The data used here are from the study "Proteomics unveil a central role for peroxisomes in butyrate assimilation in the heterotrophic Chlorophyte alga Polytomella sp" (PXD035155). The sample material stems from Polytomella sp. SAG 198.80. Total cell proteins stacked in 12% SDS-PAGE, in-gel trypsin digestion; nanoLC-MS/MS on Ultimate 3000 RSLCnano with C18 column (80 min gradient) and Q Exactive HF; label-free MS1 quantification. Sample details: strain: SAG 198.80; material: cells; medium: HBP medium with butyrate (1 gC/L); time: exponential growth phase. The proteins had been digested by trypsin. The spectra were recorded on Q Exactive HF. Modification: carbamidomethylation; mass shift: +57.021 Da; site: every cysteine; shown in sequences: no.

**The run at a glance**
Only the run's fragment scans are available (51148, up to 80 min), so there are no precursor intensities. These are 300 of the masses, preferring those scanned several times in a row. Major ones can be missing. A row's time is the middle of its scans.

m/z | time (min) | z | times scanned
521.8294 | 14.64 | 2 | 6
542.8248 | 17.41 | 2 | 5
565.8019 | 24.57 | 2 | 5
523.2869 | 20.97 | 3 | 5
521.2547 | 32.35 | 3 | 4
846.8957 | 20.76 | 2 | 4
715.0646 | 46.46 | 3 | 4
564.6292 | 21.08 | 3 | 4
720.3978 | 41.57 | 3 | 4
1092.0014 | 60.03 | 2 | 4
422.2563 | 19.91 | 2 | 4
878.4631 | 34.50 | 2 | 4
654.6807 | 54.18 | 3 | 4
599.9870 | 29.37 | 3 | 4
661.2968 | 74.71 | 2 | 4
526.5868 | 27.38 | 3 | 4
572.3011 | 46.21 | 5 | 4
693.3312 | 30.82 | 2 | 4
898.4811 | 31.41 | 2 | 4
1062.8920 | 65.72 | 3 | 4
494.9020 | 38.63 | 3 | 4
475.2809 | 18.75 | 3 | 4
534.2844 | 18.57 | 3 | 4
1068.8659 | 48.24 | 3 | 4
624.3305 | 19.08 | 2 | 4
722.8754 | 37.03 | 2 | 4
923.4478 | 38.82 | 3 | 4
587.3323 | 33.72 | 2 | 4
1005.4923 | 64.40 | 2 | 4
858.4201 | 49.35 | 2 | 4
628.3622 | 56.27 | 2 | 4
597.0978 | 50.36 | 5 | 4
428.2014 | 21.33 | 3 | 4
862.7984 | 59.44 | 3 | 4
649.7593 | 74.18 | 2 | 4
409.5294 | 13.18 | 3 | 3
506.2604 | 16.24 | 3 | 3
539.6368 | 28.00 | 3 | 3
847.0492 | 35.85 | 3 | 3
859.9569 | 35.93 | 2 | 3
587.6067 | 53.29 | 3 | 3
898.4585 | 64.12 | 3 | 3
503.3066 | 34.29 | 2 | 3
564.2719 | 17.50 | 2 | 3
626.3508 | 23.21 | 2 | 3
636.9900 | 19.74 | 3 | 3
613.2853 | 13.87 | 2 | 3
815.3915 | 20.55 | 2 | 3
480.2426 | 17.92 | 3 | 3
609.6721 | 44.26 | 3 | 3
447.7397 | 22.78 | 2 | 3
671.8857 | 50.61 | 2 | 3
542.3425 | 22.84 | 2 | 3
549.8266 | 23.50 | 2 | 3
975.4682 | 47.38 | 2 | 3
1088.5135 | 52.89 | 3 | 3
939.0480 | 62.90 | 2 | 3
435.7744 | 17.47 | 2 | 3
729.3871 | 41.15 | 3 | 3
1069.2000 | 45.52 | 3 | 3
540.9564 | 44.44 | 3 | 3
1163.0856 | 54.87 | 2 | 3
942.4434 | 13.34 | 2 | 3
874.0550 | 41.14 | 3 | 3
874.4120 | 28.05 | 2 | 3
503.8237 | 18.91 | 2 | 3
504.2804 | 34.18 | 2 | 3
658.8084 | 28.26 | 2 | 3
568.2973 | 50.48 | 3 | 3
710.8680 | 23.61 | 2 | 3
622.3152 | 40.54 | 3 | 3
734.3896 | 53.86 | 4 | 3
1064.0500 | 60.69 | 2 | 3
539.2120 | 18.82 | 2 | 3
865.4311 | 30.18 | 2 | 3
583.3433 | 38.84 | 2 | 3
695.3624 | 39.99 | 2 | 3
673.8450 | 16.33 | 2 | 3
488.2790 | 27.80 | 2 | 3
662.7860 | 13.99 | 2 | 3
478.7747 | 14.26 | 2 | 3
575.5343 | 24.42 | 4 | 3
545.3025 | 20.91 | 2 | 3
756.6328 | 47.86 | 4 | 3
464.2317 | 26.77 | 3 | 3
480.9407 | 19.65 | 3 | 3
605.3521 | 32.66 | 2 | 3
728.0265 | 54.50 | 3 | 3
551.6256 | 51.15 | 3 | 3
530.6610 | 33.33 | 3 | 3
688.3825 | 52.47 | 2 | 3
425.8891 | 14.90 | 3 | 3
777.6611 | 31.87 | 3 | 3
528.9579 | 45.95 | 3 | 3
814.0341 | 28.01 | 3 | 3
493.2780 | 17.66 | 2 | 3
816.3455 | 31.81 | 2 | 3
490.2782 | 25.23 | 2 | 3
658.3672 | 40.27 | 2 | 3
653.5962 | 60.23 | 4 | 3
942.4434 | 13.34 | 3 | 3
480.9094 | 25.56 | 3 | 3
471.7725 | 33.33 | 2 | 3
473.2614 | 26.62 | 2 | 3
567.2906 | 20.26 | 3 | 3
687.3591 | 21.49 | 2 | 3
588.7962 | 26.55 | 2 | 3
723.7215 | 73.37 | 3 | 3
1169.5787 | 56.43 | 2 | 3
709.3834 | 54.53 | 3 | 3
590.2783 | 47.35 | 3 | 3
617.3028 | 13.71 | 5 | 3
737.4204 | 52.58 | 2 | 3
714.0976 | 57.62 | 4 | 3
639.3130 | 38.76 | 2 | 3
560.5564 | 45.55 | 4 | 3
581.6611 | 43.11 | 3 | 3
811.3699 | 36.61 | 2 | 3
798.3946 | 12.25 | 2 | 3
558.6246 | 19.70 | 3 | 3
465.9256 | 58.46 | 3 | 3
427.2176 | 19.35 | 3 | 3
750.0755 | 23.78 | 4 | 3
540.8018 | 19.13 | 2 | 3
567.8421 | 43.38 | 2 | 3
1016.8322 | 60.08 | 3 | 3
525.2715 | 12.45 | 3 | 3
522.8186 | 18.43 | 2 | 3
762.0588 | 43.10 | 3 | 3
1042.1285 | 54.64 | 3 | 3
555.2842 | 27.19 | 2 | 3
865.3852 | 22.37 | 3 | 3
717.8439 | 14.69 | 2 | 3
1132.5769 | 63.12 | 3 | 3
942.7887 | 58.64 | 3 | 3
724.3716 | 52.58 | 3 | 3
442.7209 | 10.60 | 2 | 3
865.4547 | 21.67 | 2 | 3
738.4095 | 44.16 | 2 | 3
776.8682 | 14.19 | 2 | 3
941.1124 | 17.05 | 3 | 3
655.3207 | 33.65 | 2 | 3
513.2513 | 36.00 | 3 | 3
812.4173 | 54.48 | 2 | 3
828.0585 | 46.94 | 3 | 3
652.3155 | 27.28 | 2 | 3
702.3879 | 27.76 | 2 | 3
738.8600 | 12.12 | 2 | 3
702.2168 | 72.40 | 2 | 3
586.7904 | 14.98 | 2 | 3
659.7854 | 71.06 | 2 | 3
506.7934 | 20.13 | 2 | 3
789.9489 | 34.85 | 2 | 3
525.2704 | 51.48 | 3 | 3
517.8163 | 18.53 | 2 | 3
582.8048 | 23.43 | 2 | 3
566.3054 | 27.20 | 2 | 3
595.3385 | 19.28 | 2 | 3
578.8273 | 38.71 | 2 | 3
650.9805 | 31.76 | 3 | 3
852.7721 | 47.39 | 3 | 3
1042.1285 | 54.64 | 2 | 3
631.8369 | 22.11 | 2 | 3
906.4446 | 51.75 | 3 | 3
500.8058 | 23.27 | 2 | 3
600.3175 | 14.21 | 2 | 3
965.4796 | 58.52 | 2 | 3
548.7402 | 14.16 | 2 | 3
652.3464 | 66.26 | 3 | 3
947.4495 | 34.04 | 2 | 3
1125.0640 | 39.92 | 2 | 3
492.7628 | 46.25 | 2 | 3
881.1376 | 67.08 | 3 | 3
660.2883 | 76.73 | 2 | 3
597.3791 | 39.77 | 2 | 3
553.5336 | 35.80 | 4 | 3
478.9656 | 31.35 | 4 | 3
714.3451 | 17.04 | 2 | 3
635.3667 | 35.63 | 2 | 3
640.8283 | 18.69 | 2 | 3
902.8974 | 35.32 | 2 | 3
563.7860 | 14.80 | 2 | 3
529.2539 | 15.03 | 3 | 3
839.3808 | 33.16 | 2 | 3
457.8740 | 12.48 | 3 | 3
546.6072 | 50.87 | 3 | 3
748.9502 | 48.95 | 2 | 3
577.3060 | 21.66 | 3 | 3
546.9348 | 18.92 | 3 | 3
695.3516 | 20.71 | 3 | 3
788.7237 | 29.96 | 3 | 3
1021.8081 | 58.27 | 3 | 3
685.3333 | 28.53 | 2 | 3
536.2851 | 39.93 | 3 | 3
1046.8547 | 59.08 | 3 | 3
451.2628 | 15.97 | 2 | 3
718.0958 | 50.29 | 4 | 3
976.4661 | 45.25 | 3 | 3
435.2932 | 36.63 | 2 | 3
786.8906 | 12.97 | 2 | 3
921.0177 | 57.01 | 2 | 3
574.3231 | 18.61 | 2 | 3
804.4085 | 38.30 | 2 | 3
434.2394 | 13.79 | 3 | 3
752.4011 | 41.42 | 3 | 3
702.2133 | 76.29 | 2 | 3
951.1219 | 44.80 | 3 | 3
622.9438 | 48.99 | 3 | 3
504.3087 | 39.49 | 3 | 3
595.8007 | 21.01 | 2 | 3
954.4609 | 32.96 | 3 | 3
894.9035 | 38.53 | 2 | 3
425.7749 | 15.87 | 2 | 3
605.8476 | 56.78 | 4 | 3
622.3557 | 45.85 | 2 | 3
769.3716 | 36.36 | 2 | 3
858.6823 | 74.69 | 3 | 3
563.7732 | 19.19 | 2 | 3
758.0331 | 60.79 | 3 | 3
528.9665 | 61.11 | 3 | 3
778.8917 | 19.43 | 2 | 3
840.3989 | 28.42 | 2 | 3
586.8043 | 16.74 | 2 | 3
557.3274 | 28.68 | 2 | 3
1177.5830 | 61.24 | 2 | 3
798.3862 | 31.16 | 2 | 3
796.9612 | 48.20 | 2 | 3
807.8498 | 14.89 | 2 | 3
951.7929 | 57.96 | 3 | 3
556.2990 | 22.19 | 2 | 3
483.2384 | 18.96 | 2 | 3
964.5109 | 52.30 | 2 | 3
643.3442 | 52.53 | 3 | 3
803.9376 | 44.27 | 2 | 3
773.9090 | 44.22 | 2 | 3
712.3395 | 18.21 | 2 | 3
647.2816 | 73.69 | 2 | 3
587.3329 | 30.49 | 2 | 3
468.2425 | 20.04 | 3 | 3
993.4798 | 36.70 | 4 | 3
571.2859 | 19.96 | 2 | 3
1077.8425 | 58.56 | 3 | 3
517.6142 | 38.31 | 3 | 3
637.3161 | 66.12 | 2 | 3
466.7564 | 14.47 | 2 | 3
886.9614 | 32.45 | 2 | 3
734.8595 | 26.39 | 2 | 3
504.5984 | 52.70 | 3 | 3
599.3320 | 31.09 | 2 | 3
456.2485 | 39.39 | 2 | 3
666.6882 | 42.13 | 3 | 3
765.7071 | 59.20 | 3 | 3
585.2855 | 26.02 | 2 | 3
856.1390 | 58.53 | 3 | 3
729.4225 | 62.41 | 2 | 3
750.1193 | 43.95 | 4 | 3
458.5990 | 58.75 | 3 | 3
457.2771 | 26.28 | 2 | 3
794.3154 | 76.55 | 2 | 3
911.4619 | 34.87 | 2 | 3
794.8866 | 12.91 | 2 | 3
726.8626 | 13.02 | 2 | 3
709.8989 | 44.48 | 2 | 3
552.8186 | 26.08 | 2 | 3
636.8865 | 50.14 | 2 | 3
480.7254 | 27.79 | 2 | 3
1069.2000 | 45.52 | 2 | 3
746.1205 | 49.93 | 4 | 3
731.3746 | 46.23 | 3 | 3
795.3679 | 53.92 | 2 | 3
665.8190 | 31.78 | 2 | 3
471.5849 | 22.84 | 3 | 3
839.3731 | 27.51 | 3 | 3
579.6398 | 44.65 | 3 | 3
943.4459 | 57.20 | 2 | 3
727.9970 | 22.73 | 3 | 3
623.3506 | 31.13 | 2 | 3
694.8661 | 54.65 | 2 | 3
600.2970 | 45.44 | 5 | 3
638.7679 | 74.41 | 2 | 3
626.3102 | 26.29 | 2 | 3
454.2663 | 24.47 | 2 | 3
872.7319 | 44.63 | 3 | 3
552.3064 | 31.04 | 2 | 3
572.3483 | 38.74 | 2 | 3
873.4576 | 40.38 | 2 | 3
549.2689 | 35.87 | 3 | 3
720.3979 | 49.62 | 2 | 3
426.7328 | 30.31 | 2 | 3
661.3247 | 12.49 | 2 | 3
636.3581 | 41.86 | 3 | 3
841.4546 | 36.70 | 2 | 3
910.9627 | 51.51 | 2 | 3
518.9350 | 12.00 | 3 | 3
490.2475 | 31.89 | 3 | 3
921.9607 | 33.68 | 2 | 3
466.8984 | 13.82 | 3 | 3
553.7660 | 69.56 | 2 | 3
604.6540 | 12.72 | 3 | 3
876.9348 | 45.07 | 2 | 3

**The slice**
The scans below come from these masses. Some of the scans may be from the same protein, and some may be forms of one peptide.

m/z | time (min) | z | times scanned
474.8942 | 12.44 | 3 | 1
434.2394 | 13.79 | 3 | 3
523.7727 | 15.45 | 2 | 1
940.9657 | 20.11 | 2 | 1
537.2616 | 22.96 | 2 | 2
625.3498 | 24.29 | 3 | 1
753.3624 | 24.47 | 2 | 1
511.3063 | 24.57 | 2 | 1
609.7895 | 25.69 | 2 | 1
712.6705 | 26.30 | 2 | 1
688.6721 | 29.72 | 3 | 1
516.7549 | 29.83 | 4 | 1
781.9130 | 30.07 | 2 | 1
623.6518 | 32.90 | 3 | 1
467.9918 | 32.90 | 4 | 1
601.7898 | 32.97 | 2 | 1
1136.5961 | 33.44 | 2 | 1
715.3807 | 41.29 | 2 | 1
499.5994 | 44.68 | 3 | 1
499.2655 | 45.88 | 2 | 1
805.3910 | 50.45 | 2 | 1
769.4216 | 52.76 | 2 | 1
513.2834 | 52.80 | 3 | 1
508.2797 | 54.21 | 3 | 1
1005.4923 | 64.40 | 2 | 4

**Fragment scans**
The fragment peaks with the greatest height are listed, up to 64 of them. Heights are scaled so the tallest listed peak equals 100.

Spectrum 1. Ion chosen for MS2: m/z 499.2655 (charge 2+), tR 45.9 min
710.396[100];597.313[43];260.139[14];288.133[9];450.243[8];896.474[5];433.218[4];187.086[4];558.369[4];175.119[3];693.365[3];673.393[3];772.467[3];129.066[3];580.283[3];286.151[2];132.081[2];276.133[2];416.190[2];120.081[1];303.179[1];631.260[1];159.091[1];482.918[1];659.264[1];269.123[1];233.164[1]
Matched peaks: 175.119 y1 | 303.179 y2 | 450.243 y3 | 597.313 y4 | 710.396 y5 | 896.474 y6 | 288.133 b2 | 286.151 y2-NH3 | 433.218 y3-NH3 | 580.283 y4-NH3 | 693.365 y5-NH3 | 260.139 a2 | 276.133 internal FQ | 120.081 immonium F | 159.091 immonium W
Top candidate: TWLFFQR
Match confidence: 0.99

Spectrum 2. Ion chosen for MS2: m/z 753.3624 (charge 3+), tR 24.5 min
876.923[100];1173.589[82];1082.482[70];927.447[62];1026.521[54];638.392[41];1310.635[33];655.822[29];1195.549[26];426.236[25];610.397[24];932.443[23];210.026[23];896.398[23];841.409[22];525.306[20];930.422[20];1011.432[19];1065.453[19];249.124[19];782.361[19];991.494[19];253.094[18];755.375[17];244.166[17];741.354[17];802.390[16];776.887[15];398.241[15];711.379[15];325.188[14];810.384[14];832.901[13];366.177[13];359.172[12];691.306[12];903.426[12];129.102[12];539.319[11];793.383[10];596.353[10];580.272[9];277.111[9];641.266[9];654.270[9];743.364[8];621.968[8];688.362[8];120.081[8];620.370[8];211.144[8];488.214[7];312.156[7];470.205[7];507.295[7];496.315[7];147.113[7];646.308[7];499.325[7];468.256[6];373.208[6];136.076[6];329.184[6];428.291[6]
Matched peaks: 147.113 y1 | 244.166 y2 | 468.256 y4 | 596.353 y5 | 711.379 y6 | 927.447 y8 | 1026.521 y9 | 1173.589 y10 | 1310.635 y11 | 655.822 y11++ | 776.887 y13++ | 841.409 y14++ | 876.923 y15++ | 991.494 y17++ | 129.102 y1-H2O | 832.901 y14-NH3++ | 932.443 y16-NH3++ | 488.214 b4-H2O | 930.422 b8-H2O | 249.124 a2 | 120.081 immonium F
Top candidate: EFTQAEIEHFVSEDKSHPK
Match confidence: 0.99

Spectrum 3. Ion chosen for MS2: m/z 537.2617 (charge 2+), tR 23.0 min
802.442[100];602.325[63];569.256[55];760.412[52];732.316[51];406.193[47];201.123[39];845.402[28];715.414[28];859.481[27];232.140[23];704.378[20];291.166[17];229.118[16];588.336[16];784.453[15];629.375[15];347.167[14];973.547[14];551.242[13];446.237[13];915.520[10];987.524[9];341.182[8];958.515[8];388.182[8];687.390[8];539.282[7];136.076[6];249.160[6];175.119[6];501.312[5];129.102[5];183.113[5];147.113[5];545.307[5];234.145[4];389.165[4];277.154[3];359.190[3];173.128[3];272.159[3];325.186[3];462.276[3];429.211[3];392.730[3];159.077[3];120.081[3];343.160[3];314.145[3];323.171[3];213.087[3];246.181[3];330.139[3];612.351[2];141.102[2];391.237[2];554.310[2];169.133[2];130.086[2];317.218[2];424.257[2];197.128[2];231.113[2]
Matched peaks: 147.113 y1 | 234.145 y2 | 291.166 y3 | 406.193 y4 | 569.256 y5 | 732.316 y6 | 845.402 y7 | 229.118 b2 | 129.102 y1-H2O | 130.086 y1-NH3 | 388.182 y4-H2O | 389.165 y4-NH3 | 551.242 y5-H2O | 201.123 a2 | 136.076 immonium Y
Top candidate: DLLYYN(deam)GSK
Match confidence: 0.99

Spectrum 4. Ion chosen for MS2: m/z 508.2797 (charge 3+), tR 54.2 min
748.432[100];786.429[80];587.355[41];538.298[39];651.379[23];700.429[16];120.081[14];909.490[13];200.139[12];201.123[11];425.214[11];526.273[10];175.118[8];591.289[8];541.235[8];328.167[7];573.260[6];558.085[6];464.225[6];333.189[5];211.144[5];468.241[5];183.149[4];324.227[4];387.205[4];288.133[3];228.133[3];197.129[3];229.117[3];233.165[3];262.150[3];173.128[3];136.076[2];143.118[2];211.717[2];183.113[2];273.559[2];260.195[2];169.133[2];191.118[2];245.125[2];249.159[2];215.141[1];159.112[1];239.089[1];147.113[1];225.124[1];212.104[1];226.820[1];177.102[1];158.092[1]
Matched peaks: 175.118 y1 | 262.150 y2 | 425.214 y3 | 538.298 y4 | 651.379 y5 | 748.432 y6 | 158.092 y1-NH3 | 245.125 y2-NH3 | 288.133 b3-H2O | 387.205 b4-H2O | 573.260 b6-H2O | 191.118 a2 | 183.149 internal PL-CO | 201.123 internal DL-CO | 211.144 internal PL | 229.117 internal DL | 324.227 internal PLL | 120.081 immonium F | 136.076 immonium Y
Top candidate: FASVADLAPLLYSR
Match confidence: 0.99

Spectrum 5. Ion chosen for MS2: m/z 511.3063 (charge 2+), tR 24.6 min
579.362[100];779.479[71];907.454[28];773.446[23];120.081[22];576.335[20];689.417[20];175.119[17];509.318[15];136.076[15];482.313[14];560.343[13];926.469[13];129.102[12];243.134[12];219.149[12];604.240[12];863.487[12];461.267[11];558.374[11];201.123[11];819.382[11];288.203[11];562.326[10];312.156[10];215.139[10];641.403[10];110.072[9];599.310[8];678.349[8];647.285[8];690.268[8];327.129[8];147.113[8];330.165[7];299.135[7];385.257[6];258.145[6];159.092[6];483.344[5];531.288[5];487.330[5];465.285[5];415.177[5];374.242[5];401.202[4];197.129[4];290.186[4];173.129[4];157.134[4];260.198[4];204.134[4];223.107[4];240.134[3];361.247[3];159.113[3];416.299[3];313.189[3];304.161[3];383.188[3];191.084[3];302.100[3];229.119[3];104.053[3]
Matched peaks: 175.119 y1 | 288.203 y2 | 385.257 y3 | 482.313 y4 | 579.362 y5 | 290.186 y5++ | 779.479 y7 | 243.134 b2 | 330.165 b3 | 465.285 y4-NH3 | 312.156 b3-H2O | 215.139 a2
Top candidate: IESLPPPLR
Match confidence: 0.99

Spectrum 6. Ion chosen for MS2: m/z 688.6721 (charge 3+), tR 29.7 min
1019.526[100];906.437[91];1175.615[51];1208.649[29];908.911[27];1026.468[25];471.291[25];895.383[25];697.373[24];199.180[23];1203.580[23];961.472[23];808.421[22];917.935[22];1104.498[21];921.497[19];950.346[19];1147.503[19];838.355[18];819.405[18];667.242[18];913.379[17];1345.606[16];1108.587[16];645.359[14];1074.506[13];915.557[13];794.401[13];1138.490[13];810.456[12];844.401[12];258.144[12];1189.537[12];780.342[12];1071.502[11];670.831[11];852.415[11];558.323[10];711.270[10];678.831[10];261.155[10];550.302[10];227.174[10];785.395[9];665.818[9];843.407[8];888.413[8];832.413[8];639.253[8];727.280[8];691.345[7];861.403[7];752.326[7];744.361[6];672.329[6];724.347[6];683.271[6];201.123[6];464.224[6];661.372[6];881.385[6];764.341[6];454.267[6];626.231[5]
Matched peaks: 724.347 y6 | 861.403 y7 | 832.413 b7 | 961.472 b8 | 1203.580 b10 | 670.831 b11++ | 744.361 b12++
Top candidate: VREFTQAEIEHFVSEDK
Match confidence: 0.90

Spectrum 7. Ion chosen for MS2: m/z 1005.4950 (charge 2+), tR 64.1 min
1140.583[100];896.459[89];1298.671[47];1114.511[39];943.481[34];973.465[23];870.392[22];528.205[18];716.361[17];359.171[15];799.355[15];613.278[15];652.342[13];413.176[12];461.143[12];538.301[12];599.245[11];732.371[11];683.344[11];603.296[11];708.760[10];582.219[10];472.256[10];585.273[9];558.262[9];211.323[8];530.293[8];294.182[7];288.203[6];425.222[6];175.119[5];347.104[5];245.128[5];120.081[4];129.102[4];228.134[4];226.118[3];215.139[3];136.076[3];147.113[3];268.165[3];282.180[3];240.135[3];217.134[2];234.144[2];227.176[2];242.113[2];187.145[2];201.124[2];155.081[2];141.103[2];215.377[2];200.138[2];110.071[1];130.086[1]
Matched peaks: 147.113 y1 | 294.182 y2 | 425.222 y3 | 538.301 y4 | 652.342 y5 | 896.459 y7 | 1140.583 y9 | 1298.671 y11 | 226.118 b3 | 599.245 b7 | 799.355 b9 | 870.392 b10 | 1114.511 b12 | 129.102 y1-H2O | 130.086 y1-NH3 | 582.219 b7-NH3 | 141.103 a2 | 155.081 internal PG | 200.138 internal NL-CO | 201.124 internal IS | 217.134 internal PF-CO | 228.134 internal NL | 242.113 internal PGS | 245.128 internal PF | 359.171 internal PFN | 413.176 internal PGSGN | 472.256 internal PFNL | 528.205 internal PGSGND | 603.296 internal PFNLM | 120.081 immonium F
Top candidate: APGSGNDISAPFPFNLMFK
Match confidence: 0.99

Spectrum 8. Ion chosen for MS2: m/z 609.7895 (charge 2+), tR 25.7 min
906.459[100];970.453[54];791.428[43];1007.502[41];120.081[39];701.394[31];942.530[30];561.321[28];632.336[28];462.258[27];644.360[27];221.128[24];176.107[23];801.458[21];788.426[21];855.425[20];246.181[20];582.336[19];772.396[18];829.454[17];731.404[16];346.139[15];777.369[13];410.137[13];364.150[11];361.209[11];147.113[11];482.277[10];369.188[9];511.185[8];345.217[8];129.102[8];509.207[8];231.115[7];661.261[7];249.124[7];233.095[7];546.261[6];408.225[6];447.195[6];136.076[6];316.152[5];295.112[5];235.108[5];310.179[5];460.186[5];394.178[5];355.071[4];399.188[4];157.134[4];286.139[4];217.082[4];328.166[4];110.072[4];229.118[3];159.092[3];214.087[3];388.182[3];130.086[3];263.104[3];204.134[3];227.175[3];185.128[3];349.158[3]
Matched peaks: 147.113 y1 | 246.181 y2 | 361.209 y3 | 462.258 y4 | 561.321 y5 | 855.425 y7 | 970.453 y8 | 249.124 b2 | 364.150 b3 | 129.102 y1-H2O | 130.086 y1-NH3 | 644.360 y6-CH4SO | 791.428 y7-CH4SO | 906.459 y8-CH4SO | 1007.502 y9-CH4SO | 231.115 b2-H2O | 346.139 b3-H2O | 221.128 a2 | 316.152 internal VTD | 394.178 internal FM(ox)V | 410.137 internal DFM(ox) | 509.207 internal DFM(ox)V | 511.185 internal TDFM(ox) | 120.081 immonium F
Top candidate: FTDFM(ox)VTDVK
Match confidence: 0.99

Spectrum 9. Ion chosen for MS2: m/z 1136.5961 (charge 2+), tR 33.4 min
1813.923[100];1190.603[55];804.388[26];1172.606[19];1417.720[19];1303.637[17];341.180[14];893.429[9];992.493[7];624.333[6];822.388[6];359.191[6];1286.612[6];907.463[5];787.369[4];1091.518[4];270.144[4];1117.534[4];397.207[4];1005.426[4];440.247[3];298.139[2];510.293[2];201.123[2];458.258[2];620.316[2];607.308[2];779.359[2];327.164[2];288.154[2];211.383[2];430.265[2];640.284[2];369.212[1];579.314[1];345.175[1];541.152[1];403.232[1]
Matched peaks: nothing assigned
Top candidate: unassigned

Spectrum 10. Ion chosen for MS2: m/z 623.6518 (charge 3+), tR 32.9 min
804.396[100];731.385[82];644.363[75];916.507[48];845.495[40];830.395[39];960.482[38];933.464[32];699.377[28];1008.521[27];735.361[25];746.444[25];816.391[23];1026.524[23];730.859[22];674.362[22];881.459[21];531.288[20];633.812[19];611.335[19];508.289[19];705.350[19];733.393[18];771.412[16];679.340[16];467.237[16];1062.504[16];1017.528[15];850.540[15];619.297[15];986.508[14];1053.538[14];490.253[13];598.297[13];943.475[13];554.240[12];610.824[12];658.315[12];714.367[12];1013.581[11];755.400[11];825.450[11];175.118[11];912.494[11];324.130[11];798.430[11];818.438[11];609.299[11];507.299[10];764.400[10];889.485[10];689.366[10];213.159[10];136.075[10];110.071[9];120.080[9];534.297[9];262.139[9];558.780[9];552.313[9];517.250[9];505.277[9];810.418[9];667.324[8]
Matched peaks: 262.139 y2 | 490.253 y4 | 674.362 y6 | 916.507 y8 | 1053.538 y9 | 324.130 b3 | 679.340 b6 | 816.391 b7 | 598.297 b10++ | 633.812 b11++ | 764.400 y13-H2O++ | 110.071 immonium H
Top candidate: ADHLLEHHLEALLDDK
Match confidence: 0.99

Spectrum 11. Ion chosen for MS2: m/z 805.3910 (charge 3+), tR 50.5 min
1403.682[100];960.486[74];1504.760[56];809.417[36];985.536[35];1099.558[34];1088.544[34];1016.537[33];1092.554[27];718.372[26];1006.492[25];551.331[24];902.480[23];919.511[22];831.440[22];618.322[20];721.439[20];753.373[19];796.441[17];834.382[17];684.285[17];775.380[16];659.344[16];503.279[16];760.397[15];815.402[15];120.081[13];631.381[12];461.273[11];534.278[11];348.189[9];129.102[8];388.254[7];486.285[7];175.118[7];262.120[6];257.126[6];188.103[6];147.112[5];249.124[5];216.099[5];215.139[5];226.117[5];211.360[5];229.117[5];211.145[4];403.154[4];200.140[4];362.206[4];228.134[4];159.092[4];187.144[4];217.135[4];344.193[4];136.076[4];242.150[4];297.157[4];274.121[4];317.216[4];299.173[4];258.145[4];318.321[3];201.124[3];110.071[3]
Matched peaks: 147.112 y1 | 388.254 y3 | 503.279 y4 | 631.381 y5 | 960.486 y8 | 1088.544 y9 | 1403.682 y12 | 1504.760 y13 | 809.417 y14++ | 216.099 b2 | 129.102 y1-H2O | 258.145 y2-NH3 | 188.103 a2 | 344.193 internal FLT-H2O | 362.206 internal FLT | 120.081 immonium F
Top candidate: NTN(deam)GFNFLTSDIQEEAKDLQK isolated at M+1
Match confidence: 0.70
Could also be: NTNGFN(deam)FLTSDIQEEAKDLQK isolated at M+1, probability 0.10; NTNGFNFLTSDIQEEAKDLQK isolated at M+2, probability 0.05

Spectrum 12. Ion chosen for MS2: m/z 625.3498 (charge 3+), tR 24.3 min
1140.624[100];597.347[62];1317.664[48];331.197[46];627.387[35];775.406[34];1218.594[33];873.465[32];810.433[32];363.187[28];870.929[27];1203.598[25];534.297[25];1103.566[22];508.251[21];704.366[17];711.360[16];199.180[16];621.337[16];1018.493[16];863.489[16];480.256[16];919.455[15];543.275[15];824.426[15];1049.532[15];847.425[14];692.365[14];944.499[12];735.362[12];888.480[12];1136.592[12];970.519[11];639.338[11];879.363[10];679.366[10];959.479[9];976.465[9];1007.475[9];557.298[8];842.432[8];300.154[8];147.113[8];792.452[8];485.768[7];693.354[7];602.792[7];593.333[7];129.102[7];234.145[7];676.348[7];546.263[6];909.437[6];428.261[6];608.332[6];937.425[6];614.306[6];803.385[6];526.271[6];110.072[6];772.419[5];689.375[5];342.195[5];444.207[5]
Matched peaks: 147.113 y1 | 234.145 y2 | 331.197 y3 | 689.375 y7 | 873.465 y9 | 944.499 y10 | 1140.624 y12 | 639.338 y13++ | 824.426 y17++ | 593.333 b12++ | 772.419 b16++ | 129.102 y1-H2O | 199.180 a2 | 300.154 internal LDA | 444.207 internal PSSTA | 543.275 internal PSSTAV | 110.072 immonium H
Top candidate: ILDALAHPVAPSSTAVPSK
Match confidence: 0.99

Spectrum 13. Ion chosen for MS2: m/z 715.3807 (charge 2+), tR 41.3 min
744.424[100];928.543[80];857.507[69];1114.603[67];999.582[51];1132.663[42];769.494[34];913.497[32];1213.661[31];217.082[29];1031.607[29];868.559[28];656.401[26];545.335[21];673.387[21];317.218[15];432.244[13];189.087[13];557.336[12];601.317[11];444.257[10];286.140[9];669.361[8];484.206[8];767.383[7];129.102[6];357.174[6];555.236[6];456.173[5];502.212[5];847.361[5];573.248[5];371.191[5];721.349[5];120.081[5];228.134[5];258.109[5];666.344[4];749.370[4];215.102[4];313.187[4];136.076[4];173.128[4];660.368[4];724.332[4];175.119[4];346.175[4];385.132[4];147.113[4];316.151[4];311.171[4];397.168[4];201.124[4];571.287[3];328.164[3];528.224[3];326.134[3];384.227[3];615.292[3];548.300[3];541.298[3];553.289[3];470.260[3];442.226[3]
Matched peaks: 147.113 y1 | 317.218 y3 | 432.244 y4 | 545.335 y5 | 673.387 y6 | 744.424 y7 | 857.507 y8 | 928.543 y9 | 999.582 y10 | 1114.603 y11 | 217.082 b2 | 316.151 b3 | 502.212 b5 | 573.248 b6 | 129.102 y1-H2O | 484.206 b5-H2O | 555.236 b6-H2O | 189.087 a2 | 215.102 internal VD | 258.109 internal DAA | 286.140 internal VDA | 313.187 internal IAQ | 357.174 internal QLN(deam) | 371.191 internal DAAI | 384.227 internal AIAQ
Top candidate: SEVDAAIAQLN(deam)GLK
Match confidence: 0.99

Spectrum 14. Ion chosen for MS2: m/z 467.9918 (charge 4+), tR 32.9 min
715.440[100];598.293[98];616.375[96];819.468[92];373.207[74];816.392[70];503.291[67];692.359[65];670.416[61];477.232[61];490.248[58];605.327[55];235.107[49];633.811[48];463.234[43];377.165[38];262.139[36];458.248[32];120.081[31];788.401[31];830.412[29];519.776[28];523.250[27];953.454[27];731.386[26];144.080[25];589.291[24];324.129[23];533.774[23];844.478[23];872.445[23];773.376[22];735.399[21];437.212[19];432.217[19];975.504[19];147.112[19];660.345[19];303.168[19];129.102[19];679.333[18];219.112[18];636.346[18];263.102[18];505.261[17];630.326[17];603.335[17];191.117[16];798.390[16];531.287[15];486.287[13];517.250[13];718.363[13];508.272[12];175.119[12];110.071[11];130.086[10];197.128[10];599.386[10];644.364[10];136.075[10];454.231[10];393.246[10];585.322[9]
The same neutral mass as scan 10, in a different charge state and at about the same time. Shared peaks include that scan's b3, b6, b7, b10++, b11++, y2 and y4.
Matched peaks: 147.112 y1 | 262.139 y2 | 377.165 y3 | 490.248 y4 | 603.335 y5 | 324.129 b3 | 437.212 b4 | 219.112 b4++ | 679.333 b6 | 816.392 b7 | 953.454 b8 | 477.232 b8++ | 533.774 b9++ | 598.293 b10++ | 633.811 b11++ | 129.102 y1-H2O | 130.086 y1-NH3 | 585.322 y5-H2O | 798.390 b7-H2O | 589.291 b10-H2O++ | 788.401 a7 | 517.250 internal LEHH | 110.071 immonium H
Top candidate: ADHLLEHHLEALLDDK
Match confidence: 0.99

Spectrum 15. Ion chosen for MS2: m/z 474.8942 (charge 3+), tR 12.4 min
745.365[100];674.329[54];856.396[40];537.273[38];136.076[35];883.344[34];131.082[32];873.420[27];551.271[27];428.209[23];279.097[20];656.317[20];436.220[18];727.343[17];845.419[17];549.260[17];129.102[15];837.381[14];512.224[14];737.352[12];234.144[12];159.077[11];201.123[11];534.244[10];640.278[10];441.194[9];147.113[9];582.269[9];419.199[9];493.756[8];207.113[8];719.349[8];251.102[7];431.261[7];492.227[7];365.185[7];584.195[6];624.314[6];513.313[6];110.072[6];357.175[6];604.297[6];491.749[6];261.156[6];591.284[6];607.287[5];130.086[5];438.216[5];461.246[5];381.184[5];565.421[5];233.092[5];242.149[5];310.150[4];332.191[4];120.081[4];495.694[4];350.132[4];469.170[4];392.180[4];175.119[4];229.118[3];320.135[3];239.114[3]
Matched peaks: 147.113 y1 | 234.144 y2 | 365.185 y3 | 436.220 y4 | 537.273 y5 | 674.329 y6 | 745.365 y7 | 873.420 y8 | 493.756 y9++ | 551.271 y10++ | 159.077 b2 | 129.102 y1-H2O | 130.086 y1-NH3 | 419.199 y4-NH3 | 656.317 y6-H2O | 856.396 y8-NH3 | 428.209 y8-H2O++ | 131.082 a2 | 201.123 internal DL-CO | 229.118 internal DL | 239.114 internal HT | 242.149 internal LQ | 251.102 internal YD-CO | 279.097 internal YD | 310.150 internal AHT | 350.132 internal AYD | 357.175 internal DLQ | 392.180 internal YDL | 441.194 internal HTAM | 110.072 immonium H | 136.076 immonium Y
Top candidate: SAYDLQAHTAMSK
Match confidence: 0.99

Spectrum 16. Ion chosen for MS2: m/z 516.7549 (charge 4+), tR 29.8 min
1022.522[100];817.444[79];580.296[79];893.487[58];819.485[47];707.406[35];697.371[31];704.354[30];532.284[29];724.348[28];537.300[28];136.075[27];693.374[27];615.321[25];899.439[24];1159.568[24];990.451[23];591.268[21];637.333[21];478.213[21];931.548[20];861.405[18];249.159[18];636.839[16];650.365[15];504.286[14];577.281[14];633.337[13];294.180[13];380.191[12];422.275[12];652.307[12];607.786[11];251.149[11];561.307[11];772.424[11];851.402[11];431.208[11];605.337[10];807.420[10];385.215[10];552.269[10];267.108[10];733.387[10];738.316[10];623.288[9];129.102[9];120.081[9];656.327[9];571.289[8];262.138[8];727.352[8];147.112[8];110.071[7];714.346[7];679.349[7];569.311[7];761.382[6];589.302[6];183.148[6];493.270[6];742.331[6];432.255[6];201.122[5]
Matched peaks: 147.112 y1 | 262.138 y2 | 478.213 y4 | 577.281 y5 | 724.348 y6 | 861.405 y7 | 431.208 y7++ | 990.451 y8 | 552.269 y9++ | 652.307 y11++ | 385.215 b3 | 532.284 b4 | 633.337 b5 | 761.382 b6 | 129.102 y1-H2O | 607.786 y10-H2O++ | 120.081 b2-NH3++ | 615.321 b5-H2O | 504.286 a4 | 605.337 a5 | 380.191 internal IEH | 110.071 immonium H
Top candidate: VREFTQAEIEHFVSEDK
Match confidence: 0.99
Looks chimeric with: YLIHEWGIDKFK, charge 3, m/z 516.94; its peaks: 294.180 y2 | 422.275 y3 | 537.300 y4 | 707.406 y6 | 893.487 y7 | 899.439 b7 | 1022.522 y8

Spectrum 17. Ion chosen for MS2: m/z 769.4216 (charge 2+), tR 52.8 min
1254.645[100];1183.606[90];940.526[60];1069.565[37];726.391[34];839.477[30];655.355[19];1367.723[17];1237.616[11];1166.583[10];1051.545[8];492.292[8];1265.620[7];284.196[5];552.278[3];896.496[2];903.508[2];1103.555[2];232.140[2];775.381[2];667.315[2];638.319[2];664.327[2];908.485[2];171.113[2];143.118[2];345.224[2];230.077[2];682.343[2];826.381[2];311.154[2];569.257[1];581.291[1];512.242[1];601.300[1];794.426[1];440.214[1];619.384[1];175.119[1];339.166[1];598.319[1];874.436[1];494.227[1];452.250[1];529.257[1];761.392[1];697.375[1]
Matched peaks: 175.119 y1 | 232.140 y2 | 345.224 y3 | 492.292 y4 | 655.355 y5 | 726.391 y6 | 839.477 y7 | 940.526 y8 | 1069.565 y9 | 1183.606 y10 | 1254.645 y11 | 1367.723 y12 | 171.113 b2 | 284.196 b3 | 598.319 b6 | 1166.583 y10-NH3 | 1237.616 y11-NH3 | 452.250 b5-NH3 | 581.291 b6-NH3 | 682.343 b7-NH3 | 143.118 a2
Top candidate: GIIANETLAYFIGR
Match confidence: 0.99

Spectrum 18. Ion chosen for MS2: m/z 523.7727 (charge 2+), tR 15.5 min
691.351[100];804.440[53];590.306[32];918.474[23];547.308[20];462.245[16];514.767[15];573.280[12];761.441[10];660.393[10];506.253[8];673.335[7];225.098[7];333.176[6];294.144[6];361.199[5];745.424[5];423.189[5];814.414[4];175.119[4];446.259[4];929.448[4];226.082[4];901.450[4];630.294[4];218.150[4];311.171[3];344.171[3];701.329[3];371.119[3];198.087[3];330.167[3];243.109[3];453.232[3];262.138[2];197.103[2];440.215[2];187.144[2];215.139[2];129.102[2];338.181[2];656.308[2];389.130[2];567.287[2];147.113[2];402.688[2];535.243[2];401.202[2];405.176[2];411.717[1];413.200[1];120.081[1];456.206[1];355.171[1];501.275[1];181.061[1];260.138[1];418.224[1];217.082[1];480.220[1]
Matched peaks: 175.119 y1 | 361.199 y2 | 462.245 y3 | 590.306 y4 | 691.351 y5 | 804.440 y6 | 918.474 y7 | 243.109 b2 | 344.171 y2-NH3 | 573.280 y4-NH3 | 673.335 y5-H2O | 901.450 y7-NH3 | 225.098 b2-H2O | 226.082 b2-NH3 | 338.181 b3-H2O | 440.215 b4-NH3 | 567.287 b5-H2O | 514.767 precursor-H2O++ | 187.144 internal IT-CO | 215.139 internal IT
Top candidate: QNITQTWR
Match confidence: 0.99

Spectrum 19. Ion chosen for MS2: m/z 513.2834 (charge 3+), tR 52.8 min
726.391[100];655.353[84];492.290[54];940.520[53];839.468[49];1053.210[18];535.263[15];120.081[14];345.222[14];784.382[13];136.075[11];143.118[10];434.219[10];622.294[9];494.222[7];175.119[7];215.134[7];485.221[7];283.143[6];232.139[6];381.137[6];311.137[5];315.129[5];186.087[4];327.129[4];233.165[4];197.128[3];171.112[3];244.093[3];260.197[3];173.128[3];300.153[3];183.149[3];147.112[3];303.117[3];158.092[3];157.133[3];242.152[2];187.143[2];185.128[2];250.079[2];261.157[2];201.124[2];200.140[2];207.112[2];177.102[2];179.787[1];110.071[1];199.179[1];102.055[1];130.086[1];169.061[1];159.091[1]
Same neutral mass as scan 17, at another charge and at about the same time. Recurring here: that scan's y1, y2, y3, y4, y5, y6, y7 and y8.
Matched peaks: 175.119 y1 | 232.139 y2 | 345.222 y3 | 492.290 y4 | 655.353 y5 | 726.391 y6 | 839.468 y7 | 940.520 y8 | 171.112 b2 | 158.092 y1-NH3 | 143.118 a2 | 157.133 internal IA-CO | 185.128 internal IA | 186.087 internal AN | 233.165 internal FI-CO | 244.093 internal NE | 261.157 internal FI | 283.143 internal YF-CO | 311.137 internal YF | 315.129 internal ANE | 102.055 immonium E | 120.081 immonium F | 136.075 immonium Y
Top candidate: GIIANETLAYFIGR
Match confidence: 0.99

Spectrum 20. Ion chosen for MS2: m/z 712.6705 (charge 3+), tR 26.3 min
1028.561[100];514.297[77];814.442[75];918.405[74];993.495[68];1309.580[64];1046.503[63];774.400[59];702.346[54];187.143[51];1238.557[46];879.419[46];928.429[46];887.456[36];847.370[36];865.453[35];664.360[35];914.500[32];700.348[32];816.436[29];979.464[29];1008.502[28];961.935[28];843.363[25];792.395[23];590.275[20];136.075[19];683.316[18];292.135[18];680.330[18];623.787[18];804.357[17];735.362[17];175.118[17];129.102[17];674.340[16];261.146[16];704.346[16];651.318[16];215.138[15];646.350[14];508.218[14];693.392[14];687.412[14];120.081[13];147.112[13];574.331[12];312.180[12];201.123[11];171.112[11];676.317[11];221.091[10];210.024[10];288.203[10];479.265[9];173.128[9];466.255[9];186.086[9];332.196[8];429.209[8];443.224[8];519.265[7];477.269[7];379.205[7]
Matched peaks: 147.112 y1 | 590.275 y5 | 847.370 y7 | 918.405 y8 | 1046.503 y9 | 702.346 y12++ | 215.138 b2 | 129.102 y1-H2O | 201.123 y2-NH3 | 700.348 b12-H2O++ | 187.143 a2
Top candidate: TIEELM(ox)EEVKAQENEEAK
Match confidence: 0.90

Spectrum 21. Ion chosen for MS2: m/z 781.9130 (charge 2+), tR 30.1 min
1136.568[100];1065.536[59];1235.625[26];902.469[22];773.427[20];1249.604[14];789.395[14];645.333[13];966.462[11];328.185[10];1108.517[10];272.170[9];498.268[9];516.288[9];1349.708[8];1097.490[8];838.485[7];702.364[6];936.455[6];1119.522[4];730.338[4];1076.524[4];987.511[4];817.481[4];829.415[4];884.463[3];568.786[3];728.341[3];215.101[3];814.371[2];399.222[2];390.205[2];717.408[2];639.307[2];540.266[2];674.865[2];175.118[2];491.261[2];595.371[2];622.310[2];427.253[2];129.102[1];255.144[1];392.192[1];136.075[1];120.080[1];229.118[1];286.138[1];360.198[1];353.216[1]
Matched peaks: 175.118 y1 | 272.170 y2 | 498.268 y4 | 645.333 y5 | 773.427 y6 | 902.469 y7 | 1065.536 y8 | 1136.568 y9 | 568.786 y9++ | 1235.625 y10 | 674.865 y11++ | 215.101 b2 | 328.185 b3 | 427.253 b4 | 255.144 y2-NH3 | 884.463 y7-H2O | 229.118 internal DL | 399.222 internal DLVA | 120.080 immonium F | 136.075 immonium Y
Top candidate: VDLVAYEKFPEPR
Match confidence: 0.99

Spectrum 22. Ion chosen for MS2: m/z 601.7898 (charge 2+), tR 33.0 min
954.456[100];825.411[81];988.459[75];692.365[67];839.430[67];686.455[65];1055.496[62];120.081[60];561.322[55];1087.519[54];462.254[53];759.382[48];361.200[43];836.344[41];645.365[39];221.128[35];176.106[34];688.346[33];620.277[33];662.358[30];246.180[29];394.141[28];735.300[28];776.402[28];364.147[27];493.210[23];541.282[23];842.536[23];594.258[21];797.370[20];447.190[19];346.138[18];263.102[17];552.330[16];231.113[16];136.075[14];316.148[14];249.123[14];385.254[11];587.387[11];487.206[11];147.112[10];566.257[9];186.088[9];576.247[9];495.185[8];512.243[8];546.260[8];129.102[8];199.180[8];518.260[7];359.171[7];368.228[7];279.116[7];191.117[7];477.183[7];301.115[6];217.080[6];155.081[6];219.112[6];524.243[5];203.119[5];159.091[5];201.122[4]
Against scan 8, this peptide measures about 16.00 Da lighter. Shared peaks include scan 8's b2, b3, y1, y2, y4 and y5. Moved by the same mass: scan 8's y7 to 839.430, y8 to 954.456.
Matched peaks: 147.112 y1 | 246.180 y2 | 462.254 y4 | 561.322 y5 | 692.365 y6 | 839.430 y7 | 954.456 y8 | 1055.496 y9 | 249.123 b2 | 364.147 b3 | 129.102 y1-H2O | 231.113 b2-H2O | 346.138 b3-H2O | 493.210 b4-H2O | 221.128 a2 | 316.148 internal VTD | 394.141 internal DFM | 447.190 internal MVTD | 120.081 immonium F
Top candidate: FTDFMVTDVK
Match confidence: 0.99

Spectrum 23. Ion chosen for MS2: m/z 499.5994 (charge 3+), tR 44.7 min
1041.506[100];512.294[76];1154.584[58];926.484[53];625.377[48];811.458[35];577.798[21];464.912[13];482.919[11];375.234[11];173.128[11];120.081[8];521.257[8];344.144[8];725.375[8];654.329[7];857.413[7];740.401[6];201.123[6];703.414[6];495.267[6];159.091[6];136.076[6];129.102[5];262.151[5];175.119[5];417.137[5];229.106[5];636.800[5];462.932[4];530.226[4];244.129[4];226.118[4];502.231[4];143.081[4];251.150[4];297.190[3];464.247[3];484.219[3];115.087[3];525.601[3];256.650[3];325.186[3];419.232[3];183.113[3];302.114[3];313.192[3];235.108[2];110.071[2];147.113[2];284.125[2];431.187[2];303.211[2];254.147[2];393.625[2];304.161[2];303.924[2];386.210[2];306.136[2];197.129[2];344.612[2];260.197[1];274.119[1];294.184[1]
Matched peaks: 175.119 y1 | 262.151 y2 | 375.234 y3 | 512.294 y4 | 256.650 y4++ | 625.377 y5 | 313.192 y5++ | 811.458 y6 | 926.484 y7 | 1041.506 y8 | 521.257 y8++ | 1154.584 y9 | 577.798 y9++ | 143.081 b2 | 244.129 b3 | 495.267 y4-NH3 | 226.118 b3-H2O | 325.186 b4-H2O | 115.087 a2 | 173.128 internal TV-CO | 183.113 internal TV-H2O | 201.123 internal TV | 251.150 internal IH | 274.119 internal DW-CO | 302.114 internal DW | 344.144 internal LDD | 417.137 internal DDW | 530.226 internal LDDW | 110.071 immonium H | 159.091 immonium W
Top candidate: AATVLDDWIHLSR
Match confidence: 0.99

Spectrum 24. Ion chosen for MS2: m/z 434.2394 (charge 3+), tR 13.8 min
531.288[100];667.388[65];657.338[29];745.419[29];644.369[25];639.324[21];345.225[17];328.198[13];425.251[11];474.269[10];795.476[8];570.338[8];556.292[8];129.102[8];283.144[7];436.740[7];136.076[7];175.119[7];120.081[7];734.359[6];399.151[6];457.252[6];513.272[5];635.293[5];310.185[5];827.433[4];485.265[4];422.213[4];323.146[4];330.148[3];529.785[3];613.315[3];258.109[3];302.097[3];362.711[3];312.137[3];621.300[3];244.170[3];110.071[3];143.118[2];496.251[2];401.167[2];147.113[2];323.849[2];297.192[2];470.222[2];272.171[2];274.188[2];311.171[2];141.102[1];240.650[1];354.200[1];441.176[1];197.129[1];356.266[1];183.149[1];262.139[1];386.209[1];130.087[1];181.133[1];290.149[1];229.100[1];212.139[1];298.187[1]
Matched peaks: 175.119 y1 | 274.188 y2 | 345.225 y3 | 474.269 y4 | 531.288 y5 | 644.369 y6 | 745.419 y7 | 328.198 b3 | 425.251 b4 | 556.292 b5 | 657.338 b6 | 310.185 b3-H2O | 311.171 b3-NH3 | 639.324 b6-H2O | 229.100 internal PM | 258.109 internal GEA | 312.137 internal PMT-H2O | 330.148 internal PMT
Top candidate: KAQPMTLGEAVR
Match confidence: 0.99

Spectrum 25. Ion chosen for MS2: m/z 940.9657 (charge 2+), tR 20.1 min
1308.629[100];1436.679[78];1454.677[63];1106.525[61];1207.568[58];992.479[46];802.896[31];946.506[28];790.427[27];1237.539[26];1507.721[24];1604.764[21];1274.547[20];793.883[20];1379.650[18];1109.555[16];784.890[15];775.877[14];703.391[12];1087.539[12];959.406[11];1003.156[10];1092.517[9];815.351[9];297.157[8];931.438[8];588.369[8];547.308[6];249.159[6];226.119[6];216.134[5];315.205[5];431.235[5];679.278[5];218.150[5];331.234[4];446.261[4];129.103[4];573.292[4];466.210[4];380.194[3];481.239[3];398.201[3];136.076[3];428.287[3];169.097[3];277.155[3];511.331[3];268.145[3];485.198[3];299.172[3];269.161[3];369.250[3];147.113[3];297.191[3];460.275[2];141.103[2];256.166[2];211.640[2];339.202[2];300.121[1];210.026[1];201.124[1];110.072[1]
Matched peaks: 147.113 y1 | 218.150 y2 | 331.234 y3 | 446.261 y4 | 547.308 y5 | 703.391 y7 | 790.427 y8 | 992.479 y10 | 1106.525 y11 | 1207.568 y12 | 1308.629 y13 | 1379.650 y14 | 1436.679 y15 | 1507.721 y16 | 1604.764 y17 | 802.896 y17++ | 277.155 b2 | 129.103 y1-H2O | 201.124 y2-NH3 | 793.883 y17-H2O++ | 249.159 a2 | 141.103 internal PA-CO | 169.097 internal PA | 226.119 internal PAG | 297.157 internal PAGA | 398.201 internal PAGAT | 136.076 immonium Y
Top candidate: LYPAGATTNSDSGVTDIAK
Match confidence: 0.99

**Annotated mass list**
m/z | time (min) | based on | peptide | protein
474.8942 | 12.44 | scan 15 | SAYDLQAHTAMSK | glycine--tRNA ligase (A0A7S0YAM2)
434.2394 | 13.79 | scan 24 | KAQPMTLGEAVR | glycine--tRNA ligase (A0A7S0YAM2)
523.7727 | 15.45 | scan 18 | QNITQTWR | glycine--tRNA ligase (A0A7S0YAM2)
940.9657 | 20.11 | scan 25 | LYPAGATTNSDSGVTDIAK | Dihydroorotase, mitochondrial (A0A7S0VIZ1)
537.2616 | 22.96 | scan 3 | DLLYYN(deam)GSK | glycine--tRNA ligase (A0A7S0YAM2)
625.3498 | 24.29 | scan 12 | ILDALAHPVAPSSTAVPSK | Dihydroorotase, mitochondrial (A0A7S0VIZ1)
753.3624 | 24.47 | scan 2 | EFTQAEIEHFVSEDKSHPK | glycine--tRNA ligase (A0A7S0YAM2)
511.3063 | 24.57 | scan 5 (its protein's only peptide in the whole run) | IESLPPPLR | Methyltransferase FkbM domain-containing protein (A0A7S0VJY9) (rests on one peptide)
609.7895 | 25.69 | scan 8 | FTDFM(ox)VTDVK | glycine--tRNA ligase (A0A7S0YAM2)
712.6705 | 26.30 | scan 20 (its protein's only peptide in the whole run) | TIEELM(ox)EEVKAQENEEAK | Mitochondrial ribosomal protein S6 (A0A7S0YER5) (rests on one peptide)
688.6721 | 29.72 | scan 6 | VREFTQAEIEHFVSEDK | glycine--tRNA ligase (A0A7S0YAM2)
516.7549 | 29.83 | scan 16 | VREFTQAEIEHFVSEDK | glycine--tRNA ligase (A0A7S0YAM2)
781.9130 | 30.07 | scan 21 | VDLVAYEKFPEPR | glycine--tRNA ligase (A0A7S0YAM2)
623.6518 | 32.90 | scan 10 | ADHLLEHHLEALLDDK | glycine--tRNA ligase (A0A7S0YAM2)
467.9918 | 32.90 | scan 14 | ADHLLEHHLEALLDDK | glycine--tRNA ligase (A0A7S0YAM2)
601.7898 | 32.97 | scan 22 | FTDFMVTDVK | glycine--tRNA ligase (A0A7S0YAM2)
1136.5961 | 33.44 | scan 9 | no label | -
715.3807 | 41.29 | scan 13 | SEVDAAIAQLN(deam)GLK | glycine--tRNA ligase (A0A7S0YAM2)
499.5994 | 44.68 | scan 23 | AATVLDDWIHLSR | anthranilate phosphoribosyltransferase (A0A7S0UT03)
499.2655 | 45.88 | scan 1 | TWLFFQR | glycine--tRNA ligase (A0A7S0YAM2)
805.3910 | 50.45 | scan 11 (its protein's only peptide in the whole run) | NTN(deam)GFNFLTSDIQEEAKDLQK isolated at M+1 (uncertain) | Methyltransferase FkbM domain-containing protein (A0A7S0VJY9) (rests on one peptide)
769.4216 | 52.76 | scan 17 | GIIANETLAYFIGR | glycine--tRNA ligase (A0A7S0YAM2)
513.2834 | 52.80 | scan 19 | GIIANETLAYFIGR | glycine--tRNA ligase (A0A7S0YAM2)
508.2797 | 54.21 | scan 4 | FASVADLAPLLYSR | glycine--tRNA ligase (A0A7S0YAM2)
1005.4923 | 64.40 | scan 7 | APGSGNDISAPFPFNLMFK | glycine--tRNA ligase (A0A7S0YAM2)

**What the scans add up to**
- Scans 1, 2, 3, 4, 6, 7, 8, 10, 13, 14, 15, 16, 17, 18, 19, 21, 22 and 24: 14 peptides of glycine--tRNA ligase (PPAR00522_LOCUS5943, A0A7S0YAM2, Polytomella parva). These scans cover residues 38-51, 115-122, 154-163, 170-185, 223-241, 268-276, 301-335, 344-355, 357-377 and 423-448 of its 505 residues.
- Scans 5 and 11: 2 peptides of Methyltransferase FkbM domain-containing protein (PPAR00522_LOCUS21327, A0A7S0VJY9, Polytomella parva). These scans cover residues 103-123 and 290-298 of its 517 residues.
- Scans 12 and 25: 2 peptides of Dihydroorotase, mitochondrial (PPAR00522_LOCUS17439, A0A7S0VIZ1, Polytomella parva). These scans cover residues 102-120 and 154-172 of its 398 residues.